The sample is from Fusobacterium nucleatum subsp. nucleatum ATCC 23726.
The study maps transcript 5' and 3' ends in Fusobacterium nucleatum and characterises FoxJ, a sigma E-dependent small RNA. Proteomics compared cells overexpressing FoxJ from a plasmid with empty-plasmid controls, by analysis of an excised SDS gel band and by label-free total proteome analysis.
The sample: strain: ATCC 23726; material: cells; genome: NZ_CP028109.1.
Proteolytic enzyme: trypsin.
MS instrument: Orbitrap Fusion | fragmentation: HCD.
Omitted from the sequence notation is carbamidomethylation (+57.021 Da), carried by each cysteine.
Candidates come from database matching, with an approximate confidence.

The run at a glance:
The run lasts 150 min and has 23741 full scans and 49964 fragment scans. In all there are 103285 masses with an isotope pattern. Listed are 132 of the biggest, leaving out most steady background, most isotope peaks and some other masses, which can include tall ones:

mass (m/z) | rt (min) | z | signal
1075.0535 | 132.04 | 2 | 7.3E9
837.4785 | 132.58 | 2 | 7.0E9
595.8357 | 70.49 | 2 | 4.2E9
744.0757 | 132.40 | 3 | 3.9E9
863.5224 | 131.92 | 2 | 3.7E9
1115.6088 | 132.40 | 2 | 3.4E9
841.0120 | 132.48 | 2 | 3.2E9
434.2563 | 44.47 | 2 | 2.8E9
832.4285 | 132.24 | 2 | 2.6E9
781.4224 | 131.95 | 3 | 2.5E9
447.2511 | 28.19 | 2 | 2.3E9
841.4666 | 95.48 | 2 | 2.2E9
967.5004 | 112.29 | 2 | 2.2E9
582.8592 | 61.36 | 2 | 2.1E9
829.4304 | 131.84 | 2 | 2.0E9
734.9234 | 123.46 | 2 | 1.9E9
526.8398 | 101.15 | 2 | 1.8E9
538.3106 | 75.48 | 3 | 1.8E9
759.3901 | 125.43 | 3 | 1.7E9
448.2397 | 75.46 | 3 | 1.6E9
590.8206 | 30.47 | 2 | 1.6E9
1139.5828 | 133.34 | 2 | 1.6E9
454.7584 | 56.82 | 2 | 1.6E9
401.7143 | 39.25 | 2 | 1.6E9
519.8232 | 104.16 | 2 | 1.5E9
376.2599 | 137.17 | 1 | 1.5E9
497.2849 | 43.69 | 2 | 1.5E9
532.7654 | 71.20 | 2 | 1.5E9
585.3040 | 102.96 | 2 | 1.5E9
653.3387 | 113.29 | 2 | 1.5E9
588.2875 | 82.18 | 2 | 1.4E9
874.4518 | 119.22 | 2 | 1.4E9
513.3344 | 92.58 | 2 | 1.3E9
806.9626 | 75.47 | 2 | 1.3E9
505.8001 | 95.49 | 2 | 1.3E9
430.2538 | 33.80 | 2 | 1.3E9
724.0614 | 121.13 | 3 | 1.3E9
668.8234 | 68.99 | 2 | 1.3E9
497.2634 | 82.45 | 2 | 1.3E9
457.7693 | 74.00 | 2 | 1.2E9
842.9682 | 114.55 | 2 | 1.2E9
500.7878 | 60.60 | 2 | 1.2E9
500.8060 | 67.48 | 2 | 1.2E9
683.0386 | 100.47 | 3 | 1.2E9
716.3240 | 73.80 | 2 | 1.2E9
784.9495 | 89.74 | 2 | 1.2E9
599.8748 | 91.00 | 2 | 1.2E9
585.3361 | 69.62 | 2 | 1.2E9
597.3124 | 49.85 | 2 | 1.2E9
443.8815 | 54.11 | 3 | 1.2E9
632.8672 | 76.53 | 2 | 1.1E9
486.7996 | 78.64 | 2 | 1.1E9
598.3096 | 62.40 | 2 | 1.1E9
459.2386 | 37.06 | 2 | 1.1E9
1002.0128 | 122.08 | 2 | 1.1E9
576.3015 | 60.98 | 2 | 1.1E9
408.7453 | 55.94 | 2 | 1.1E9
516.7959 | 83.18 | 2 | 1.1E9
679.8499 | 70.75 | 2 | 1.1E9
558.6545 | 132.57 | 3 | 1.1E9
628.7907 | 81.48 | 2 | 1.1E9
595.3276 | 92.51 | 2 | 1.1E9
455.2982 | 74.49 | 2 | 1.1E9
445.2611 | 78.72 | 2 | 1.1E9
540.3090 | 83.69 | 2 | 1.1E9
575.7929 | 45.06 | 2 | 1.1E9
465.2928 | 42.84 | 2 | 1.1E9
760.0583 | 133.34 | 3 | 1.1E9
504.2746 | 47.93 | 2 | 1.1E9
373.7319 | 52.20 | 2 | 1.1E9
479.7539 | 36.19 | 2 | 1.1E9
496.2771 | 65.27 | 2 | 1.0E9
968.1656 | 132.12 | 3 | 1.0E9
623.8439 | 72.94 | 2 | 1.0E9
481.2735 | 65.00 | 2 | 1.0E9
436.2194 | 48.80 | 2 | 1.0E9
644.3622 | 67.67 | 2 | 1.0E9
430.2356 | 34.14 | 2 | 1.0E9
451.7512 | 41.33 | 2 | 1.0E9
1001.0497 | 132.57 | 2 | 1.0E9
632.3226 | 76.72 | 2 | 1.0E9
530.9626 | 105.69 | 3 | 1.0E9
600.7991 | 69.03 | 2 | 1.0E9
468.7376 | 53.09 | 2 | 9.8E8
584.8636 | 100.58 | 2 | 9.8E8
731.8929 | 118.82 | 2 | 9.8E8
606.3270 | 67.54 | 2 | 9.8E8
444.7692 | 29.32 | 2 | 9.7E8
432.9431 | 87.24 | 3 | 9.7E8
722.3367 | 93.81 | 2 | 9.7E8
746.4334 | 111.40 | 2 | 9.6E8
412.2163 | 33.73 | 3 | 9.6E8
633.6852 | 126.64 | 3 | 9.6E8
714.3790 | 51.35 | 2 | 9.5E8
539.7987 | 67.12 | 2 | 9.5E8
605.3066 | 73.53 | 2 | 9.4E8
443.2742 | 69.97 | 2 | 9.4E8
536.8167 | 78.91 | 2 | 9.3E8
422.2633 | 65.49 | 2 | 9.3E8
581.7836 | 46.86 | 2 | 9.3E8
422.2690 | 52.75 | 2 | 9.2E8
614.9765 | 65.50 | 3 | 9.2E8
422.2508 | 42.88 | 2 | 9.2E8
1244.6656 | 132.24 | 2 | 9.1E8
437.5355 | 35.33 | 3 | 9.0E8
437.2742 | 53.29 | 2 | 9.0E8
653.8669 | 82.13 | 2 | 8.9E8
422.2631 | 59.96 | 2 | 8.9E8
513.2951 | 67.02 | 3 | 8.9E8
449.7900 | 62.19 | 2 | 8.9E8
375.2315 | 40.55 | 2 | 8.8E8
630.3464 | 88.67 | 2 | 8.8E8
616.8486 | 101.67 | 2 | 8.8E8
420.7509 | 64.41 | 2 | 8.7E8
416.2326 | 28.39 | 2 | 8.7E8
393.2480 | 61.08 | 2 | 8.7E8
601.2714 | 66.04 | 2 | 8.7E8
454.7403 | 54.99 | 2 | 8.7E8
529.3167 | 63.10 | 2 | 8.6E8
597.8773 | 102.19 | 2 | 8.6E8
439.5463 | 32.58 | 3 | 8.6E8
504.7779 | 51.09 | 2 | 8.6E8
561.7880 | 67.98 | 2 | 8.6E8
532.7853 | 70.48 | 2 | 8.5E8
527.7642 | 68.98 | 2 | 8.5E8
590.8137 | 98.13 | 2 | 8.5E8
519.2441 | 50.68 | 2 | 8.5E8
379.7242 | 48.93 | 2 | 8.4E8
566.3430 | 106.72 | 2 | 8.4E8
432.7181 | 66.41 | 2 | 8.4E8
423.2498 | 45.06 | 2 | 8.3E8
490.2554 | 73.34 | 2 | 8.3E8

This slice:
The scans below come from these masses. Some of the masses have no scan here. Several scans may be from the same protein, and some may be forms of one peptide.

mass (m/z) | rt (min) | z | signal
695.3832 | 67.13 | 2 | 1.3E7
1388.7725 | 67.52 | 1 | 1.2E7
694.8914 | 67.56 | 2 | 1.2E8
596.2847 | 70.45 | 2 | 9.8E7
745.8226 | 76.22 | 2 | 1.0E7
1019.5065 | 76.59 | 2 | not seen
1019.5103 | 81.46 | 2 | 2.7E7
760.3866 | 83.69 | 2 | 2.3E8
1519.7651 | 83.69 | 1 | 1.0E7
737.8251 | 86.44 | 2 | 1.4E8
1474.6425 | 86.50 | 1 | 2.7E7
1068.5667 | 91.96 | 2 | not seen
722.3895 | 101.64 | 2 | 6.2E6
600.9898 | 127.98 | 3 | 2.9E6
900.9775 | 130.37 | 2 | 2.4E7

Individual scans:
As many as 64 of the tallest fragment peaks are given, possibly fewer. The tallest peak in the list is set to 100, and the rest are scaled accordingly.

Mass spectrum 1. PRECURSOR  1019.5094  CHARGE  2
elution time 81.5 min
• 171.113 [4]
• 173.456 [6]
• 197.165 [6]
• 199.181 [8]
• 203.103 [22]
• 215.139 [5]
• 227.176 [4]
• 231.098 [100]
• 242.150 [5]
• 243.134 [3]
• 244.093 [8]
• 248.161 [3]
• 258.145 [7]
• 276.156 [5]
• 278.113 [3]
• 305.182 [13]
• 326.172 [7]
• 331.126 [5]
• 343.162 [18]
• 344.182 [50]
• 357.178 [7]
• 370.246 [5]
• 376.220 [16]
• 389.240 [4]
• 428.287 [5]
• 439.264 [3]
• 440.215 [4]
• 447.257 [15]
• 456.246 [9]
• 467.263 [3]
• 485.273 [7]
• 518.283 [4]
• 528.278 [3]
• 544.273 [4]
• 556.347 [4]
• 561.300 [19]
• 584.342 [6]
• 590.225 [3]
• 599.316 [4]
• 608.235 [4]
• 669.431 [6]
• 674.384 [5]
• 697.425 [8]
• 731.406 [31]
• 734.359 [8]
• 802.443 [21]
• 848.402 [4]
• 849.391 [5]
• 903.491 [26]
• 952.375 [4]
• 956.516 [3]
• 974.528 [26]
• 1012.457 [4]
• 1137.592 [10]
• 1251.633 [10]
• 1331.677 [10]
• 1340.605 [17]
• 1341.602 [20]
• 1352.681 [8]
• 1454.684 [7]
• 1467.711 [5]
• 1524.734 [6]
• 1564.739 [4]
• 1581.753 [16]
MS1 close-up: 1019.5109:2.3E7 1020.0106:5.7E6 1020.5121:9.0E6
Peaks accounted for: 248.161 y_2 +TK, 305.182 y_3 +G, 376.220 y_4 +A, 447.257 y_5 +A, 561.300 y_6 +N, 674.384 y_7 +L, 731.406 y_8 +G, 802.443 y_9 +A, 903.491 y_10 +T, 974.528 y_11 +A, 1137.592 y_12 +Y, 1251.633 y_13 +N, 1352.681 y_14 +T, 1467.711 y_15 +N[Deamidated], 734.359 y_15++, 1524.734 y_16 +G, 1581.753 y_17 +G, 231.098 b_2 +TE, 344.182 b_3 +L, 544.273 y_6-NH3, 956.516 y_11-H2O, 1564.739 y_17-NH3, 326.172 b_3-H2O, 203.103 a_2, 171.113 LG internal, 199.181 LL-CO internal, 215.139 EL-CO internal, 227.176 LL internal, 242.150 AGL internal, 243.134 EL internal, 278.113 NY internal, 331.126 N[Deamidated]TN internal, 343.162 LGGN[Deamidated] internal
Rank 1: TELLGGN[Deamidated]TNYATAGLNAAGTK
How sure: 0.99
Protein: Urocanate reductase (HMPREF0397_1462, D5RE27)

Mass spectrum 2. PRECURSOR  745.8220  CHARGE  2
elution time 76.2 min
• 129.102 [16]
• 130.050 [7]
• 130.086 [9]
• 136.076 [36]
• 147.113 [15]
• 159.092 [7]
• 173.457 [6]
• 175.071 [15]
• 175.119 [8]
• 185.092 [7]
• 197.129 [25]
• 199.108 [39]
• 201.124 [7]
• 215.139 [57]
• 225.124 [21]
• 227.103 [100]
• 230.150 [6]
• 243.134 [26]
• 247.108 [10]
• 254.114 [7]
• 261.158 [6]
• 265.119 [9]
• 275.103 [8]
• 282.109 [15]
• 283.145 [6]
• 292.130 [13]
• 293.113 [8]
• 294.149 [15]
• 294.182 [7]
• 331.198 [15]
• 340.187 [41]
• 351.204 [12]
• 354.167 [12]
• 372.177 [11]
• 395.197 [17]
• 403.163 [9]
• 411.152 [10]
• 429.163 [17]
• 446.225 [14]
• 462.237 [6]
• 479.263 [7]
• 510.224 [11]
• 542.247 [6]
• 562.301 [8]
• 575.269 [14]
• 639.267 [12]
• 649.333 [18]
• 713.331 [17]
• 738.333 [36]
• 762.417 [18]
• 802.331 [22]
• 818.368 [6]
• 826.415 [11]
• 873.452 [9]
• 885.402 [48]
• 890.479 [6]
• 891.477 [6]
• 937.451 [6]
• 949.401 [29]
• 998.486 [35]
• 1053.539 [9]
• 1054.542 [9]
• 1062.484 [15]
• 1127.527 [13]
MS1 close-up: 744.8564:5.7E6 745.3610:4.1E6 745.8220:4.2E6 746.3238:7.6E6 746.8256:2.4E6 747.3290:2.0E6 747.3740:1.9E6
Peaks accounted for: 147.113 y_1 +K, 294.149 y_2 +M[Oxidation], 395.197 y_3 +T, 510.224 y_4 +D, 639.267 y_5 +E, 802.331 y_6 +Y, 949.401 y_7 +F, 1062.484 y_8 +L, 429.163 b_4, 542.247 b_5 +L, 129.102 y_1-H2O, 130.086 y_1-NH3, 230.150 y_2-CH4SO, 331.198 y_3-CH4SO, 446.225 y_4-CH4SO, 575.269 y_5-CH4SO, 738.333 y_6-CH4SO, 885.402 y_7-CH4SO, 998.486 y_8-CH4SO, 1127.527 y_9-CH4SO, 282.109 b_3-H2O, 411.152 b_4-H2O, 175.071 a_2, 340.187 PEL internal, 136.076 imm. Y
Rank 1: DSPELFYEDTM[Oxidation]K
How sure: 0.99
Protein: Urocanate reductase (HMPREF0397_1462, D5RE27)
Probable second peptide in the scan: ELEYQLSM[Oxidation]QGFK, charge 2, m/z 744.86; its peaks: 243.134 b_2, 294.182 y_2, 351.204 y_3, 372.177 b_3, 479.263 y_4, 713.331 y_6, 826.415 y_7

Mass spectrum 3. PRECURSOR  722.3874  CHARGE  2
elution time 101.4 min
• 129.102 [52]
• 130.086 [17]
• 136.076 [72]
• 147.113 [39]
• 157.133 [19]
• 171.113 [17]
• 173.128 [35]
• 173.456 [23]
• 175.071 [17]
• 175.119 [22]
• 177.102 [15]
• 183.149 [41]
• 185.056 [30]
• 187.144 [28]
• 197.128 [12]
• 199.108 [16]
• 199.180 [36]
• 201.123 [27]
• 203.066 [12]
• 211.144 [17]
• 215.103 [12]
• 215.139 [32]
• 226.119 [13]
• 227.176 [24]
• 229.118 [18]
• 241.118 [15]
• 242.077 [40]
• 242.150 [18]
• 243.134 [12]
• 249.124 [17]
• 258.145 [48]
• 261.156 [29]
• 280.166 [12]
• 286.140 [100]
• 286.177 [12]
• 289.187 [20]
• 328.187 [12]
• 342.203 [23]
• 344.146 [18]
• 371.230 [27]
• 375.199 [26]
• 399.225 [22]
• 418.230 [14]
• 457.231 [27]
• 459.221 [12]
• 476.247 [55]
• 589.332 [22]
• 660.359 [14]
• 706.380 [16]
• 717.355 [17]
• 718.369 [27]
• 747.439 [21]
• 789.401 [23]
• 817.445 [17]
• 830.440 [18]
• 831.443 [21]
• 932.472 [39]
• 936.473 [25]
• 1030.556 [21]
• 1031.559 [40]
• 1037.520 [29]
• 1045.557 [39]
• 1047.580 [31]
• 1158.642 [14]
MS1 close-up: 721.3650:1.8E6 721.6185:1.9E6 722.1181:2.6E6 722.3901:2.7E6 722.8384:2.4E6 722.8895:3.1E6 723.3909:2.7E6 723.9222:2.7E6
Peaks accounted for: 147.113 y_1 +K, 261.156 y_2 +N, 375.199 y_3 +N, 476.247 y_4 +T, 589.332 y_5 +I, 718.369 y_6 +E, 817.445 y_7 +V, 932.472 y_8 +D, 1045.557 y_9 +L, 1158.642 y_10 +I, 286.140 b_3 +N[Deamidated]GI, 399.225 b_4 +I, 129.102 y_1-H2O, 130.086 y_1-NH3, 459.221 y_4-NH3, 258.145 a_3, 371.230 a_4, 328.187 LDV internal, 342.203 ILD internal, 344.146 DVE internal, 457.231 LDVE internal
Rank 1: N[Deamidated]GIILDVEITNNK
How sure: 0.98
Protein: Urocanate reductase (HMPREF0397_1462, D5RE27)

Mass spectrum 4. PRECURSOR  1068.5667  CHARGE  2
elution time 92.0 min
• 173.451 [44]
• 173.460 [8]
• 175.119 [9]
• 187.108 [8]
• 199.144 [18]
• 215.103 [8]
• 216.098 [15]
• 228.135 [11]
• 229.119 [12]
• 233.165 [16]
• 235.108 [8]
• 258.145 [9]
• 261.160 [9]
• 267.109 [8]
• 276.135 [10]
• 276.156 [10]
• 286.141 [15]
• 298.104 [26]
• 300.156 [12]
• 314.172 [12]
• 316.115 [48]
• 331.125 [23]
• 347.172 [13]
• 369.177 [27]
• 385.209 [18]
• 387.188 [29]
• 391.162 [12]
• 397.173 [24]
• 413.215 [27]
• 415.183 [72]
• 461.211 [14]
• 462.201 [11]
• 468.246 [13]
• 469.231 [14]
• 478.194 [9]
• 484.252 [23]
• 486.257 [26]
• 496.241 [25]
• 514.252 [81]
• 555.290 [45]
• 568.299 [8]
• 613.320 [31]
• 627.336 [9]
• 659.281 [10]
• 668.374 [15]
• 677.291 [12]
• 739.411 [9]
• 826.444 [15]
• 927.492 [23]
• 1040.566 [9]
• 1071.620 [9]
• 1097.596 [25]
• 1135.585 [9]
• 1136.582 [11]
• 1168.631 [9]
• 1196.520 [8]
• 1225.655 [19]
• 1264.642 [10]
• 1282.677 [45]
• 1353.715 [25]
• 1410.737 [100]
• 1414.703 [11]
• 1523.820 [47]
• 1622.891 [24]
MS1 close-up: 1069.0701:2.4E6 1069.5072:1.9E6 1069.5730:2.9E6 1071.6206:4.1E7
Peaks accounted for: 276.156 y_2 +EK, 413.215 y_3 +H, 484.252 y_4 +A, 555.290 y_5 +A, 668.374 y_6 +I, 739.411 y_7 +A, 826.444 y_8 +S, 927.492 y_9 +T, 1040.566 y_10 +L, 1097.596 y_11 +G, 1168.631 y_12 +A, 1225.655 y_13 +G, 1282.677 y_14 +G, 1353.715 y_15 +A, 1410.737 y_16 +G, 1523.820 y_17 +I, 1622.891 y_18 +V, 316.115 b_3 +EAD, 415.183 b_4 +V, 514.252 b_5 +V, 613.320 b_6 +V, 258.145 y_2-H2O, 298.104 b_3-H2O, 397.173 b_4-H2O, 496.241 b_5-H2O, 387.188 a_4, 486.257 a_5, 187.108 DV-CO internal, 199.144 VV internal, 215.103 DV internal, 267.109 HE internal, 286.141 ADV internal, 314.172 DVV internal, 385.209 ADVV internal
Rank 1: EADVVVIGAGGAGLTSAIAAHEK
How sure: 0.99
Protein: Urocanate reductase (HMPREF0397_1462, D5RE27)

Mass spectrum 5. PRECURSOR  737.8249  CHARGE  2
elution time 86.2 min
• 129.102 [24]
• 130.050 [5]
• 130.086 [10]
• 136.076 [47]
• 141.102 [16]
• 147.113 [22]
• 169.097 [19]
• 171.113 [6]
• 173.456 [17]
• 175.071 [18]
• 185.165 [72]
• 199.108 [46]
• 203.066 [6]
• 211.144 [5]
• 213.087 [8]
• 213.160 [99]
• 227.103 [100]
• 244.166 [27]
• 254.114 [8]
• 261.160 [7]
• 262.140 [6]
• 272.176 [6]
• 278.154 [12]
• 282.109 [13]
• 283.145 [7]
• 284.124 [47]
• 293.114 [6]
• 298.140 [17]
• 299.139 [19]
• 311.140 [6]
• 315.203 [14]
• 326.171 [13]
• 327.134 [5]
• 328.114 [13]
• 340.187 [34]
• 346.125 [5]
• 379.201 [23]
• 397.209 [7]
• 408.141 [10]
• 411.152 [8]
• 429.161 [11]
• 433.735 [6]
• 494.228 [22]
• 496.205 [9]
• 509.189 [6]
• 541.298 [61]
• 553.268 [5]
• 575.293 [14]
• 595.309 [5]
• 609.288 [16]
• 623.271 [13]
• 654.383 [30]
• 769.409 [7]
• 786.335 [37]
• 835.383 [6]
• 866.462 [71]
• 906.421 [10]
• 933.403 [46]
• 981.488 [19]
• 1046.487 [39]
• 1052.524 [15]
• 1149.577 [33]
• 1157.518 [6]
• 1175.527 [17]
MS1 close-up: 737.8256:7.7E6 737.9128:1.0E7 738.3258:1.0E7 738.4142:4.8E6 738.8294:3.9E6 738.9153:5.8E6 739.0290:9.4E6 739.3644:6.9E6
Against scan 2, the neutral mass is about 15.99 Da lighter. Recurring here: scan 2's b_4 and y_1. Moved by the same mass: scan 2's y_2 to 278.154, y_3 to 379.201, y_4 to 494.228, y_5 to 623.271, y_6 to 786.335.
Peaks accounted for: 147.113 y_1 +K, 278.154 y_2 +M, 379.201 y_3 +T, 494.228 y_4 +D, 623.271 y_5 +E, 786.335 y_6 +Y, 933.403 y_7 +F, 1046.487 y_8 +L, 1175.527 y_9 +E, 203.066 b_2 +DS, 429.161 b_4 +PE, 129.102 y_1-H2O, 130.086 y_1-NH3, 1157.518 y_9-H2O, 282.109 b_3-H2O, 411.152 b_4-H2O, 175.071 a_2, 328.114 EDT-H2O internal, 340.187 PEL internal, 346.125 EDT internal, 408.141 YED internal, 509.189 YEDT internal, 553.268 ELFY internal, 136.076 imm. Y
Rank 1: DSPELFYEDTMK
How sure: 0.99
Protein: Urocanate reductase (HMPREF0397_1462, D5RE27)
Probable second peptide in the scan: IVIPADPDLPEAPK, charge 2, m/z 737.91; its peaks: 213.160 b_2, 244.166 y_2, 315.203 y_3, 541.298 y_5, 654.383 y_6, 769.409 y_7, 866.462 y_8, 981.488 y_9, 1052.524 y_10, 1149.577 y_11

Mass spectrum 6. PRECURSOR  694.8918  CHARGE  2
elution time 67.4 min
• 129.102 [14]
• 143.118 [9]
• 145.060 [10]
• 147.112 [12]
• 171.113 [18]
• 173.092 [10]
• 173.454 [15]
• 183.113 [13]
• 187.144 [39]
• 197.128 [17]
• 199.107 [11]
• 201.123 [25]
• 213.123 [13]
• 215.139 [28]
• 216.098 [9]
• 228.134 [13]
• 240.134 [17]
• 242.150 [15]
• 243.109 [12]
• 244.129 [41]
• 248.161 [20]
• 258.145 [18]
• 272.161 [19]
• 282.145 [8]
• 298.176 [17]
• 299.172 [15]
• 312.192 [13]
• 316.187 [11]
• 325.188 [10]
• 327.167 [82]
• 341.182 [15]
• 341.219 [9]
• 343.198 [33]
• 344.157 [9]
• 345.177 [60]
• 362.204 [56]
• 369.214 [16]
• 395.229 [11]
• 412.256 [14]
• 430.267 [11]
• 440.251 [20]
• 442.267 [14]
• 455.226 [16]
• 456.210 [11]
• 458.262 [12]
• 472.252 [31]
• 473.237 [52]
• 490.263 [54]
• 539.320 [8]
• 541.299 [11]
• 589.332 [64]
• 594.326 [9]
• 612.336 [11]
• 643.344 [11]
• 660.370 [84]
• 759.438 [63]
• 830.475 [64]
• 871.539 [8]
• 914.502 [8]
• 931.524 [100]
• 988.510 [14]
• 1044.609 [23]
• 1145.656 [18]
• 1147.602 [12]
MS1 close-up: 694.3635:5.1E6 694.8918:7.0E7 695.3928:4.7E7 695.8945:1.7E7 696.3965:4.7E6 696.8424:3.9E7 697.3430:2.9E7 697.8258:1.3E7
Peaks accounted for: 147.112 y_1 +K, 248.161 y_2 +T, 362.204 y_3 +N, 490.263 y_4 +Q, 589.332 y_5 +V, 660.370 y_6 +A, 759.438 y_7 +V, 830.475 y_8 +A, 931.524 y_9 +T, 1044.609 y_10 +L, 1145.656 y_11 +T, 145.060 b_2 +SG, 244.129 b_3 +V, 345.177 b_4 +T, 458.262 b_5 +L, 129.102 y_1-H2O, 472.252 y_4-H2O, 473.237 y_4-NH3, 643.344 y_6-NH3, 914.502 y_9-NH3, 327.167 b_4-H2O, 440.251 b_5-H2O, 541.299 b_6-H2O, 612.336 b_7-H2O, 430.267 a_5, 143.118 AV-CO internal, 171.113 AV internal, 173.092 TA internal, 183.113 VT-H2O internal, 187.144 TL-CO internal, 197.128 TL-H2O internal, 201.123 VT internal, 215.139 TL internal, 216.098 NT internal, 228.134 VQ internal, 240.134 GVT-H2O internal, 242.150 AVA internal, 243.109 QN internal, 258.145 GVT internal, 272.161 TAV internal, 298.176 TLT-H2O internal, 299.172 AVQ internal, 316.187 TLT internal, 341.219 AVAV internal, 343.198 TAVA internal, 344.157 QNT internal
Rank 1: SGVTLTAVAVQNTK
How sure: 0.99
Protein: Urocanate reductase (HMPREF0397_1462, D5RE27)

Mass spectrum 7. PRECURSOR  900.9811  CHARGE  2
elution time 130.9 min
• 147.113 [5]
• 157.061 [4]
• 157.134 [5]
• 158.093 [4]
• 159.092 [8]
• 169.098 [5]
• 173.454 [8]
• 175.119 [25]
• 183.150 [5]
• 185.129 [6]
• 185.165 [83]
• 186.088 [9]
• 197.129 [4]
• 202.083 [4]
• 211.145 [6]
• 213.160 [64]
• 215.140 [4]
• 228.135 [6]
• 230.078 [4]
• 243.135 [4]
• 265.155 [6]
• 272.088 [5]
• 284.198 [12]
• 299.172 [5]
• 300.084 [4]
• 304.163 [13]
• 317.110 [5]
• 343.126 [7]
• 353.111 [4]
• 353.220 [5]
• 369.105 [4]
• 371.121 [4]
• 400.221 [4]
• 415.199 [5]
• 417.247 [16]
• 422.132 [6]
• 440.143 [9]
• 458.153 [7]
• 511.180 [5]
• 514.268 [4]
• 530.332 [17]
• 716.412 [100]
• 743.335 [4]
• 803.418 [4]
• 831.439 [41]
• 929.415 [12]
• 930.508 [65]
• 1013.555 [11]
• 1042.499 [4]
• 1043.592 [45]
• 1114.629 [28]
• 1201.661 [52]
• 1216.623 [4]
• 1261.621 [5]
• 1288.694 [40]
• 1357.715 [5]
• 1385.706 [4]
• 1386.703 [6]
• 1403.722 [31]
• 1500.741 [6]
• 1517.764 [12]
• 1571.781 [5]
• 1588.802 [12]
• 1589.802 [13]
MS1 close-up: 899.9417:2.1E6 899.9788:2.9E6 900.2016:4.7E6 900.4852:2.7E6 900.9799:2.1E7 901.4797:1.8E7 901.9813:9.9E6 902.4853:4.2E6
Peaks accounted for: 175.119 y_1 +R, 304.163 y_2 +E, 417.247 y_3 +I, 530.332 y_4 +L, 716.412 y_5 +W, 831.439 y_6 +D, 930.508 y_7 +V, 1043.592 y_8 +I, 1114.629 y_9 +A, 1201.661 y_10 +S, 1288.694 y_11 +S, 1403.722 y_12 +N[Deamidated], 1517.764 y_13 +N, 1588.802 y_14 +A, 213.160 b_2 +VL, 284.198 b_3 +A, 158.093 y_1-NH3, 400.221 y_3-NH3, 1385.706 y_12-H2O, 1386.703 y_12-NH3, 1500.741 y_13-NH3, 1571.781 y_14-NH3, 185.165 a_2, 157.134 LA-CO internal, 185.129 LA internal, 186.088 AN internal, 202.083 NN[Deamidated]-CO internal, 215.140 IE-CO internal, 230.078 NN[Deamidated] internal, 243.135 IE internal, 299.172 LAN internal, 317.110 NN[Deamidated]S internal, 415.199 DWL internal, 514.268 IVDW internal, 159.092 imm. W, 1589.802 y_14 isotope
Rank 1: VLANN[Deamidated]SSAIVDWLIER
How sure: 0.99
Protein: Urocanate reductase (HMPREF0397_1462, D5RE27)

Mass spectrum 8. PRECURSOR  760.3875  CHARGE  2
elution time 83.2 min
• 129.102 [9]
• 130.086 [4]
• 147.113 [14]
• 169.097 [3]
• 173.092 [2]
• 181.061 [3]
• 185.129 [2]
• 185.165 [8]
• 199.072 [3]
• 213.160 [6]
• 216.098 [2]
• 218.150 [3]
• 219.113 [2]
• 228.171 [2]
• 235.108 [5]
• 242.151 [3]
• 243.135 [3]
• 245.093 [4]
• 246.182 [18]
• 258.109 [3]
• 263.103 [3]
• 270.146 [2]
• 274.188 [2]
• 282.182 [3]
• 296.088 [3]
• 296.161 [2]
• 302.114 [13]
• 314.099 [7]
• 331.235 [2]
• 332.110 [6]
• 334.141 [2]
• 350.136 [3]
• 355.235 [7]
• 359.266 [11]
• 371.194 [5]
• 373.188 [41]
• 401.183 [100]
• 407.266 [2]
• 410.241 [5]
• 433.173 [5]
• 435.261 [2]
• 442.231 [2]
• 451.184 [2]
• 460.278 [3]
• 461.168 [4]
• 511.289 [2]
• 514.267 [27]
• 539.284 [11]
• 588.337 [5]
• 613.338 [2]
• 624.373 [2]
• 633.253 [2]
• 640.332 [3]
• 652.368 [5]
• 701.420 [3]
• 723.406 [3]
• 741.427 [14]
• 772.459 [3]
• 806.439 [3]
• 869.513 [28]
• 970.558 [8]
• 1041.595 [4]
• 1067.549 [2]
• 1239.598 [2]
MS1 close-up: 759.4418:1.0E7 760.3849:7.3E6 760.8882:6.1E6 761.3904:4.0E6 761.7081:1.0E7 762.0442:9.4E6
Peaks accounted for: 147.113 y_1 +K, 218.150 y_2 +A, 331.235 y_3 +I, 460.278 y_4 +E, 588.337 y_5 +Q, 701.420 y_6 +I, 772.459 y_7 +A, 869.513 y_8 +P, 435.261 y_8++, 970.558 y_9 +T, 1041.595 y_10 +A, 332.110 b_3 +ESD, 129.102 y_1-H2O, 130.086 y_1-NH3, 199.072 b_2-H2O, 314.099 b_3-H2O, 461.168 b_4-H2O, 633.253 b_6-H2O, 270.146 ATP internal, 282.182 PAI internal, 334.141 DFA internal, 350.136 SDF internal, 371.194 IQE internal, 410.241 PAIQ internal, 442.231 AIQE internal, 539.284 PAIQE internal, 652.368 PAIQEI internal
Rank 1: ESDFATPAIQEIAK
How sure: 0.99
Protein: Urocanate reductase (HMPREF0397_1462, D5RE27)

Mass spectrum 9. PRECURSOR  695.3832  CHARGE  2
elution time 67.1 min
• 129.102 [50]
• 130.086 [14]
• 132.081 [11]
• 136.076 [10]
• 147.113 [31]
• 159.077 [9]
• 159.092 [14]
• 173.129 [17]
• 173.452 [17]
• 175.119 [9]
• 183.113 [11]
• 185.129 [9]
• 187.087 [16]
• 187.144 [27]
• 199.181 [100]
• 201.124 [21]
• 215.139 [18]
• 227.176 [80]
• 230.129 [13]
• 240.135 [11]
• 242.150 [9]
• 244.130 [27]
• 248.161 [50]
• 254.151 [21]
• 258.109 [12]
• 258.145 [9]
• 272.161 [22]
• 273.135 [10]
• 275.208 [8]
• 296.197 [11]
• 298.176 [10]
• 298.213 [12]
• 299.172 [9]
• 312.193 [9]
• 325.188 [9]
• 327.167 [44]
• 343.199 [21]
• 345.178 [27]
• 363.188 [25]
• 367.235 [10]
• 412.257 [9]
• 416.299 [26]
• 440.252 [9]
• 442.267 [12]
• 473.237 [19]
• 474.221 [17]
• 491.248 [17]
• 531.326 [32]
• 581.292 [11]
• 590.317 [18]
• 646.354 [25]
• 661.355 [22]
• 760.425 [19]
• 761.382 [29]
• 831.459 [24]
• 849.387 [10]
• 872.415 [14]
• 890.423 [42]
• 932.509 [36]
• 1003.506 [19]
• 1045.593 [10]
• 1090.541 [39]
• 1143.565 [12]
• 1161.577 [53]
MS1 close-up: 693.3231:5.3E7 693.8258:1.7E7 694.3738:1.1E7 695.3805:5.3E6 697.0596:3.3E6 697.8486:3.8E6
Relative to scan 6, this peptide measures about 0.98 Da heavier. Shared peaks include that scan's b_3, b_4, y_1 and y_2. Shifted by that mass: that scan's y_3 to 363.188, y_4 to 491.248, y_5 to 590.317, y_6 to 661.355, y_7 to 760.425.
Peaks accounted for: 147.113 y_1 +K, 248.161 y_2 +T, 363.188 y_3 +N[Deamidated], 491.248 y_4 +Q, 590.317 y_5 +V, 661.355 y_6 +A, 760.425 y_7 +V, 831.459 y_8 +A, 932.509 y_9 +T, 1045.593 y_10 +L, 244.130 b_3 +SGV, 345.178 b_4 +T, 129.102 y_1-H2O, 130.086 y_1-NH3, 473.237 y_4-H2O, 474.221 y_4-NH3, 327.167 b_4-H2O, 440.252 b_5-H2O, 240.135 GVT-H2O internal, 242.150 AVA internal, 254.151 TAV-H2O internal, 258.145 GVT internal, 272.161 TAV internal, 299.172 AVQ internal, 343.199 TAVA internal
Rank 1: SGVTLTAVAVQN[Deamidated]TK
How sure: 0.99
Protein: Urocanate reductase (HMPREF0397_1462, D5RE27)

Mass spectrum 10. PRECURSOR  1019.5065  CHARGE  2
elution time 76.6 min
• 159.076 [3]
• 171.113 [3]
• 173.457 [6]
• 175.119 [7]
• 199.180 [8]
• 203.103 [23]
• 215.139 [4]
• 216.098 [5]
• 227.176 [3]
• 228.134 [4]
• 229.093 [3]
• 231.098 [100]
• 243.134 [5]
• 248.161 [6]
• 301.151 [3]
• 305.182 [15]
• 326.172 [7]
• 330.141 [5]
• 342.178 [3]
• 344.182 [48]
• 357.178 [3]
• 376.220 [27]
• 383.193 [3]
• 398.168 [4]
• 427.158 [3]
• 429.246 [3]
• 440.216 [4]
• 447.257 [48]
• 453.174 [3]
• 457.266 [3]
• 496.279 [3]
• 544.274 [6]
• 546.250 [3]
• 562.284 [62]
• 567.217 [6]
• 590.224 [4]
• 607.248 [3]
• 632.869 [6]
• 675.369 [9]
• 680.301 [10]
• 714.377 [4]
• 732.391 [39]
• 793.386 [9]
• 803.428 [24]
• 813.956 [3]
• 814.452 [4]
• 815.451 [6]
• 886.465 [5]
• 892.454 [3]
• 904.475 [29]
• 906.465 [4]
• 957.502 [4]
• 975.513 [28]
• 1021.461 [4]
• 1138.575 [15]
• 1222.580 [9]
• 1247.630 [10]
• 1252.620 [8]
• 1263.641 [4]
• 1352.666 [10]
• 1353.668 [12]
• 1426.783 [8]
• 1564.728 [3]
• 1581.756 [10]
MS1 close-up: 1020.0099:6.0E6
Same precursor as scan 1, but 5 min earlier. A modification may sit on another residue here, which would move the fragments between the two sites. The peaks in common include scan 1's b_2, b_3, y_2, y_3, y_4, y_5 and y_17.
Peaks accounted for: 248.161 y_2 +TK, 305.182 y_3 +G, 376.220 y_4 +A, 447.257 y_5 +A, 562.284 y_6 +N[Deamidated], 675.369 y_7 +L, 732.391 y_8 +G, 803.428 y_9 +A, 904.475 y_10 +T, 975.513 y_11 +A, 1138.575 y_12 +Y, 1252.620 y_13 +N, 1353.668 y_14 +T, 1581.756 y_17 +GGN, 231.098 b_2 +TE, 344.182 b_3 +L, 457.266 b_4 +L, 429.246 y_5-H2O, 544.274 y_6-H2O, 714.377 y_8-H2O, 886.465 y_10-H2O, 957.502 y_11-H2O, 1564.728 y_17-NH3, 326.172 b_3-H2O, 496.279 b_5-H2O, 203.103 a_2, 159.076 GT internal, 171.113 LG internal, 199.180 LL-CO internal, 215.139 EL-CO internal, 216.098 NT internal, 227.176 LL internal, 228.134 LGG internal, 229.093 GGN internal, 243.134 EL internal, 301.151 ATAG internal, 330.141 NTN internal, 342.178 LGGN internal, 357.178 AGLN[Deamidated] internal
Rank 1: TELLGGNTNYATAGLN[Deamidated]AAGTK
How sure: 0.99
Protein: Urocanate reductase (HMPREF0397_1462, D5RE27)

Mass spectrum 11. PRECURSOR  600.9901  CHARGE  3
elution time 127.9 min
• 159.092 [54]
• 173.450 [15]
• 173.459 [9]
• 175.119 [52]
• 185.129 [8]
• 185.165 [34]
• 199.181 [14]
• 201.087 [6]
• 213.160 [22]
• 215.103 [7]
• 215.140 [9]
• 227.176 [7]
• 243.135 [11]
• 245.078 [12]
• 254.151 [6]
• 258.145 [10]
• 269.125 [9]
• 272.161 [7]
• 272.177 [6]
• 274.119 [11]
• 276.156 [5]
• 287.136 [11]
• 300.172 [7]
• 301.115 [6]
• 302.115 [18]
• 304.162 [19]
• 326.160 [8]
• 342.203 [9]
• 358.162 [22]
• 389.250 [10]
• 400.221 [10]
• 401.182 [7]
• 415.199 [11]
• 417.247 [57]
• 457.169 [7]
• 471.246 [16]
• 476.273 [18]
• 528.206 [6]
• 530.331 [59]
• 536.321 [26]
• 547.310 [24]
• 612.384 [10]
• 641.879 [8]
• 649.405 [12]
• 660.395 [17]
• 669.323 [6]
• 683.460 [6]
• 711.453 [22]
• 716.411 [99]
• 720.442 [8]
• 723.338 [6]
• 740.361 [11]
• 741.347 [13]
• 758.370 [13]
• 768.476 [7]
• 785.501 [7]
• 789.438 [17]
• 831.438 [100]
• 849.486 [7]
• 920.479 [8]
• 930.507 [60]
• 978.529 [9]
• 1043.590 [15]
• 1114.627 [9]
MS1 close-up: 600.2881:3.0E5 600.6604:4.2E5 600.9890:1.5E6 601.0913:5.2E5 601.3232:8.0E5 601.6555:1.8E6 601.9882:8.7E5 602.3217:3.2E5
Peaks accounted for: 175.119 y_1 +R, 304.162 y_2 +E, 417.247 y_3 +I, 530.331 y_4 +L, 716.411 y_5 +W, 831.438 y_6 +D, 930.507 y_7 +V, 1043.590 y_8 +I, 1114.627 y_9 +A, 213.160 b_2 +VL, 758.370 b_8, 287.136 y_2-NH3, 400.221 y_3-NH3, 669.323 b_7-H2O, 740.361 b_8-H2O, 741.347 b_8-NH3, 185.165 a_2, 185.129 LA internal, 199.181 LI-CO internal, 215.103 VD internal, 215.140 IE-CO internal, 227.176 LI internal, 243.135 IE internal, 254.151 SAI-H2O internal, 272.161 SAI internal, 272.177 WL-CO internal, 274.119 DW-CO internal, 300.172 WL internal, 301.115 ANN[Deamidated] internal, 302.115 DW internal, 401.182 VDW internal, 415.199 DWL internal, 159.092 imm. W
Rank 1: VLANN[Deamidated]SSAIVDWLIER
How sure: 0.50
Alternatives: VLAN[Deamidated]NSSAIVDWLIER (prob. 0.50)
Protein: Urocanate reductase (HMPREF0397_1462, D5RE27)

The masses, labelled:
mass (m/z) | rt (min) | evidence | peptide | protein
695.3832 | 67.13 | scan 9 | SGVTLTAVAVQN[Deamidated]TK | Urocanate reductase (D5RE27)
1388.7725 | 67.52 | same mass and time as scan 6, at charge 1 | SGVTLTAVAVQNTK | Urocanate reductase (D5RE27)
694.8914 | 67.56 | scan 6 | SGVTLTAVAVQNTK | Urocanate reductase (D5RE27)
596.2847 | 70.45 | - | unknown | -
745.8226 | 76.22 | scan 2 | DSPELFYEDTM[Oxidation]K | Urocanate reductase (D5RE27)
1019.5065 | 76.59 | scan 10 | TELLGGNTNYATAGLN[Deamidated]AAGTK | Urocanate reductase (D5RE27)
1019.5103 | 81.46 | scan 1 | TELLGGN[Deamidated]TNYATAGLNAAGTK | Urocanate reductase (D5RE27)
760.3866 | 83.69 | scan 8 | ESDFATPAIQEIAK | Urocanate reductase (D5RE27)
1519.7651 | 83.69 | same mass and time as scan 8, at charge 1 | ESDFATPAIQEIAK | Urocanate reductase (D5RE27)
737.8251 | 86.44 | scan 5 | DSPELFYEDTMK | Urocanate reductase (D5RE27)
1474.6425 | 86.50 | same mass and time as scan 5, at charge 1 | DSPELFYEDTMK | Urocanate reductase (D5RE27)
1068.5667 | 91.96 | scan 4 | EADVVVIGAGGAGLTSAIAAHEK | Urocanate reductase (D5RE27)
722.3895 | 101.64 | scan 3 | N[Deamidated]GIILDVEITNNK | Urocanate reductase (D5RE27)
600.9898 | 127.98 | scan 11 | VLANN[Deamidated]SSAIVDWLIER (site uncertain) | Urocanate reductase (D5RE27)
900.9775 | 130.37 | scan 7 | VLANN[Deamidated]SSAIVDWLIER | Urocanate reductase (D5RE27)

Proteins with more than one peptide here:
- Scans 1, 2, 3, 4, 5, 6, 7, 8, 9, 10 and 11: 7 peptides of Urocanate reductase (HMPREF0397_1462, D5RE27). These scans cover residues 43-55, 66-79, 113-126, 133-155, 165-185, 194-205 and 218-233 of its 577 residues.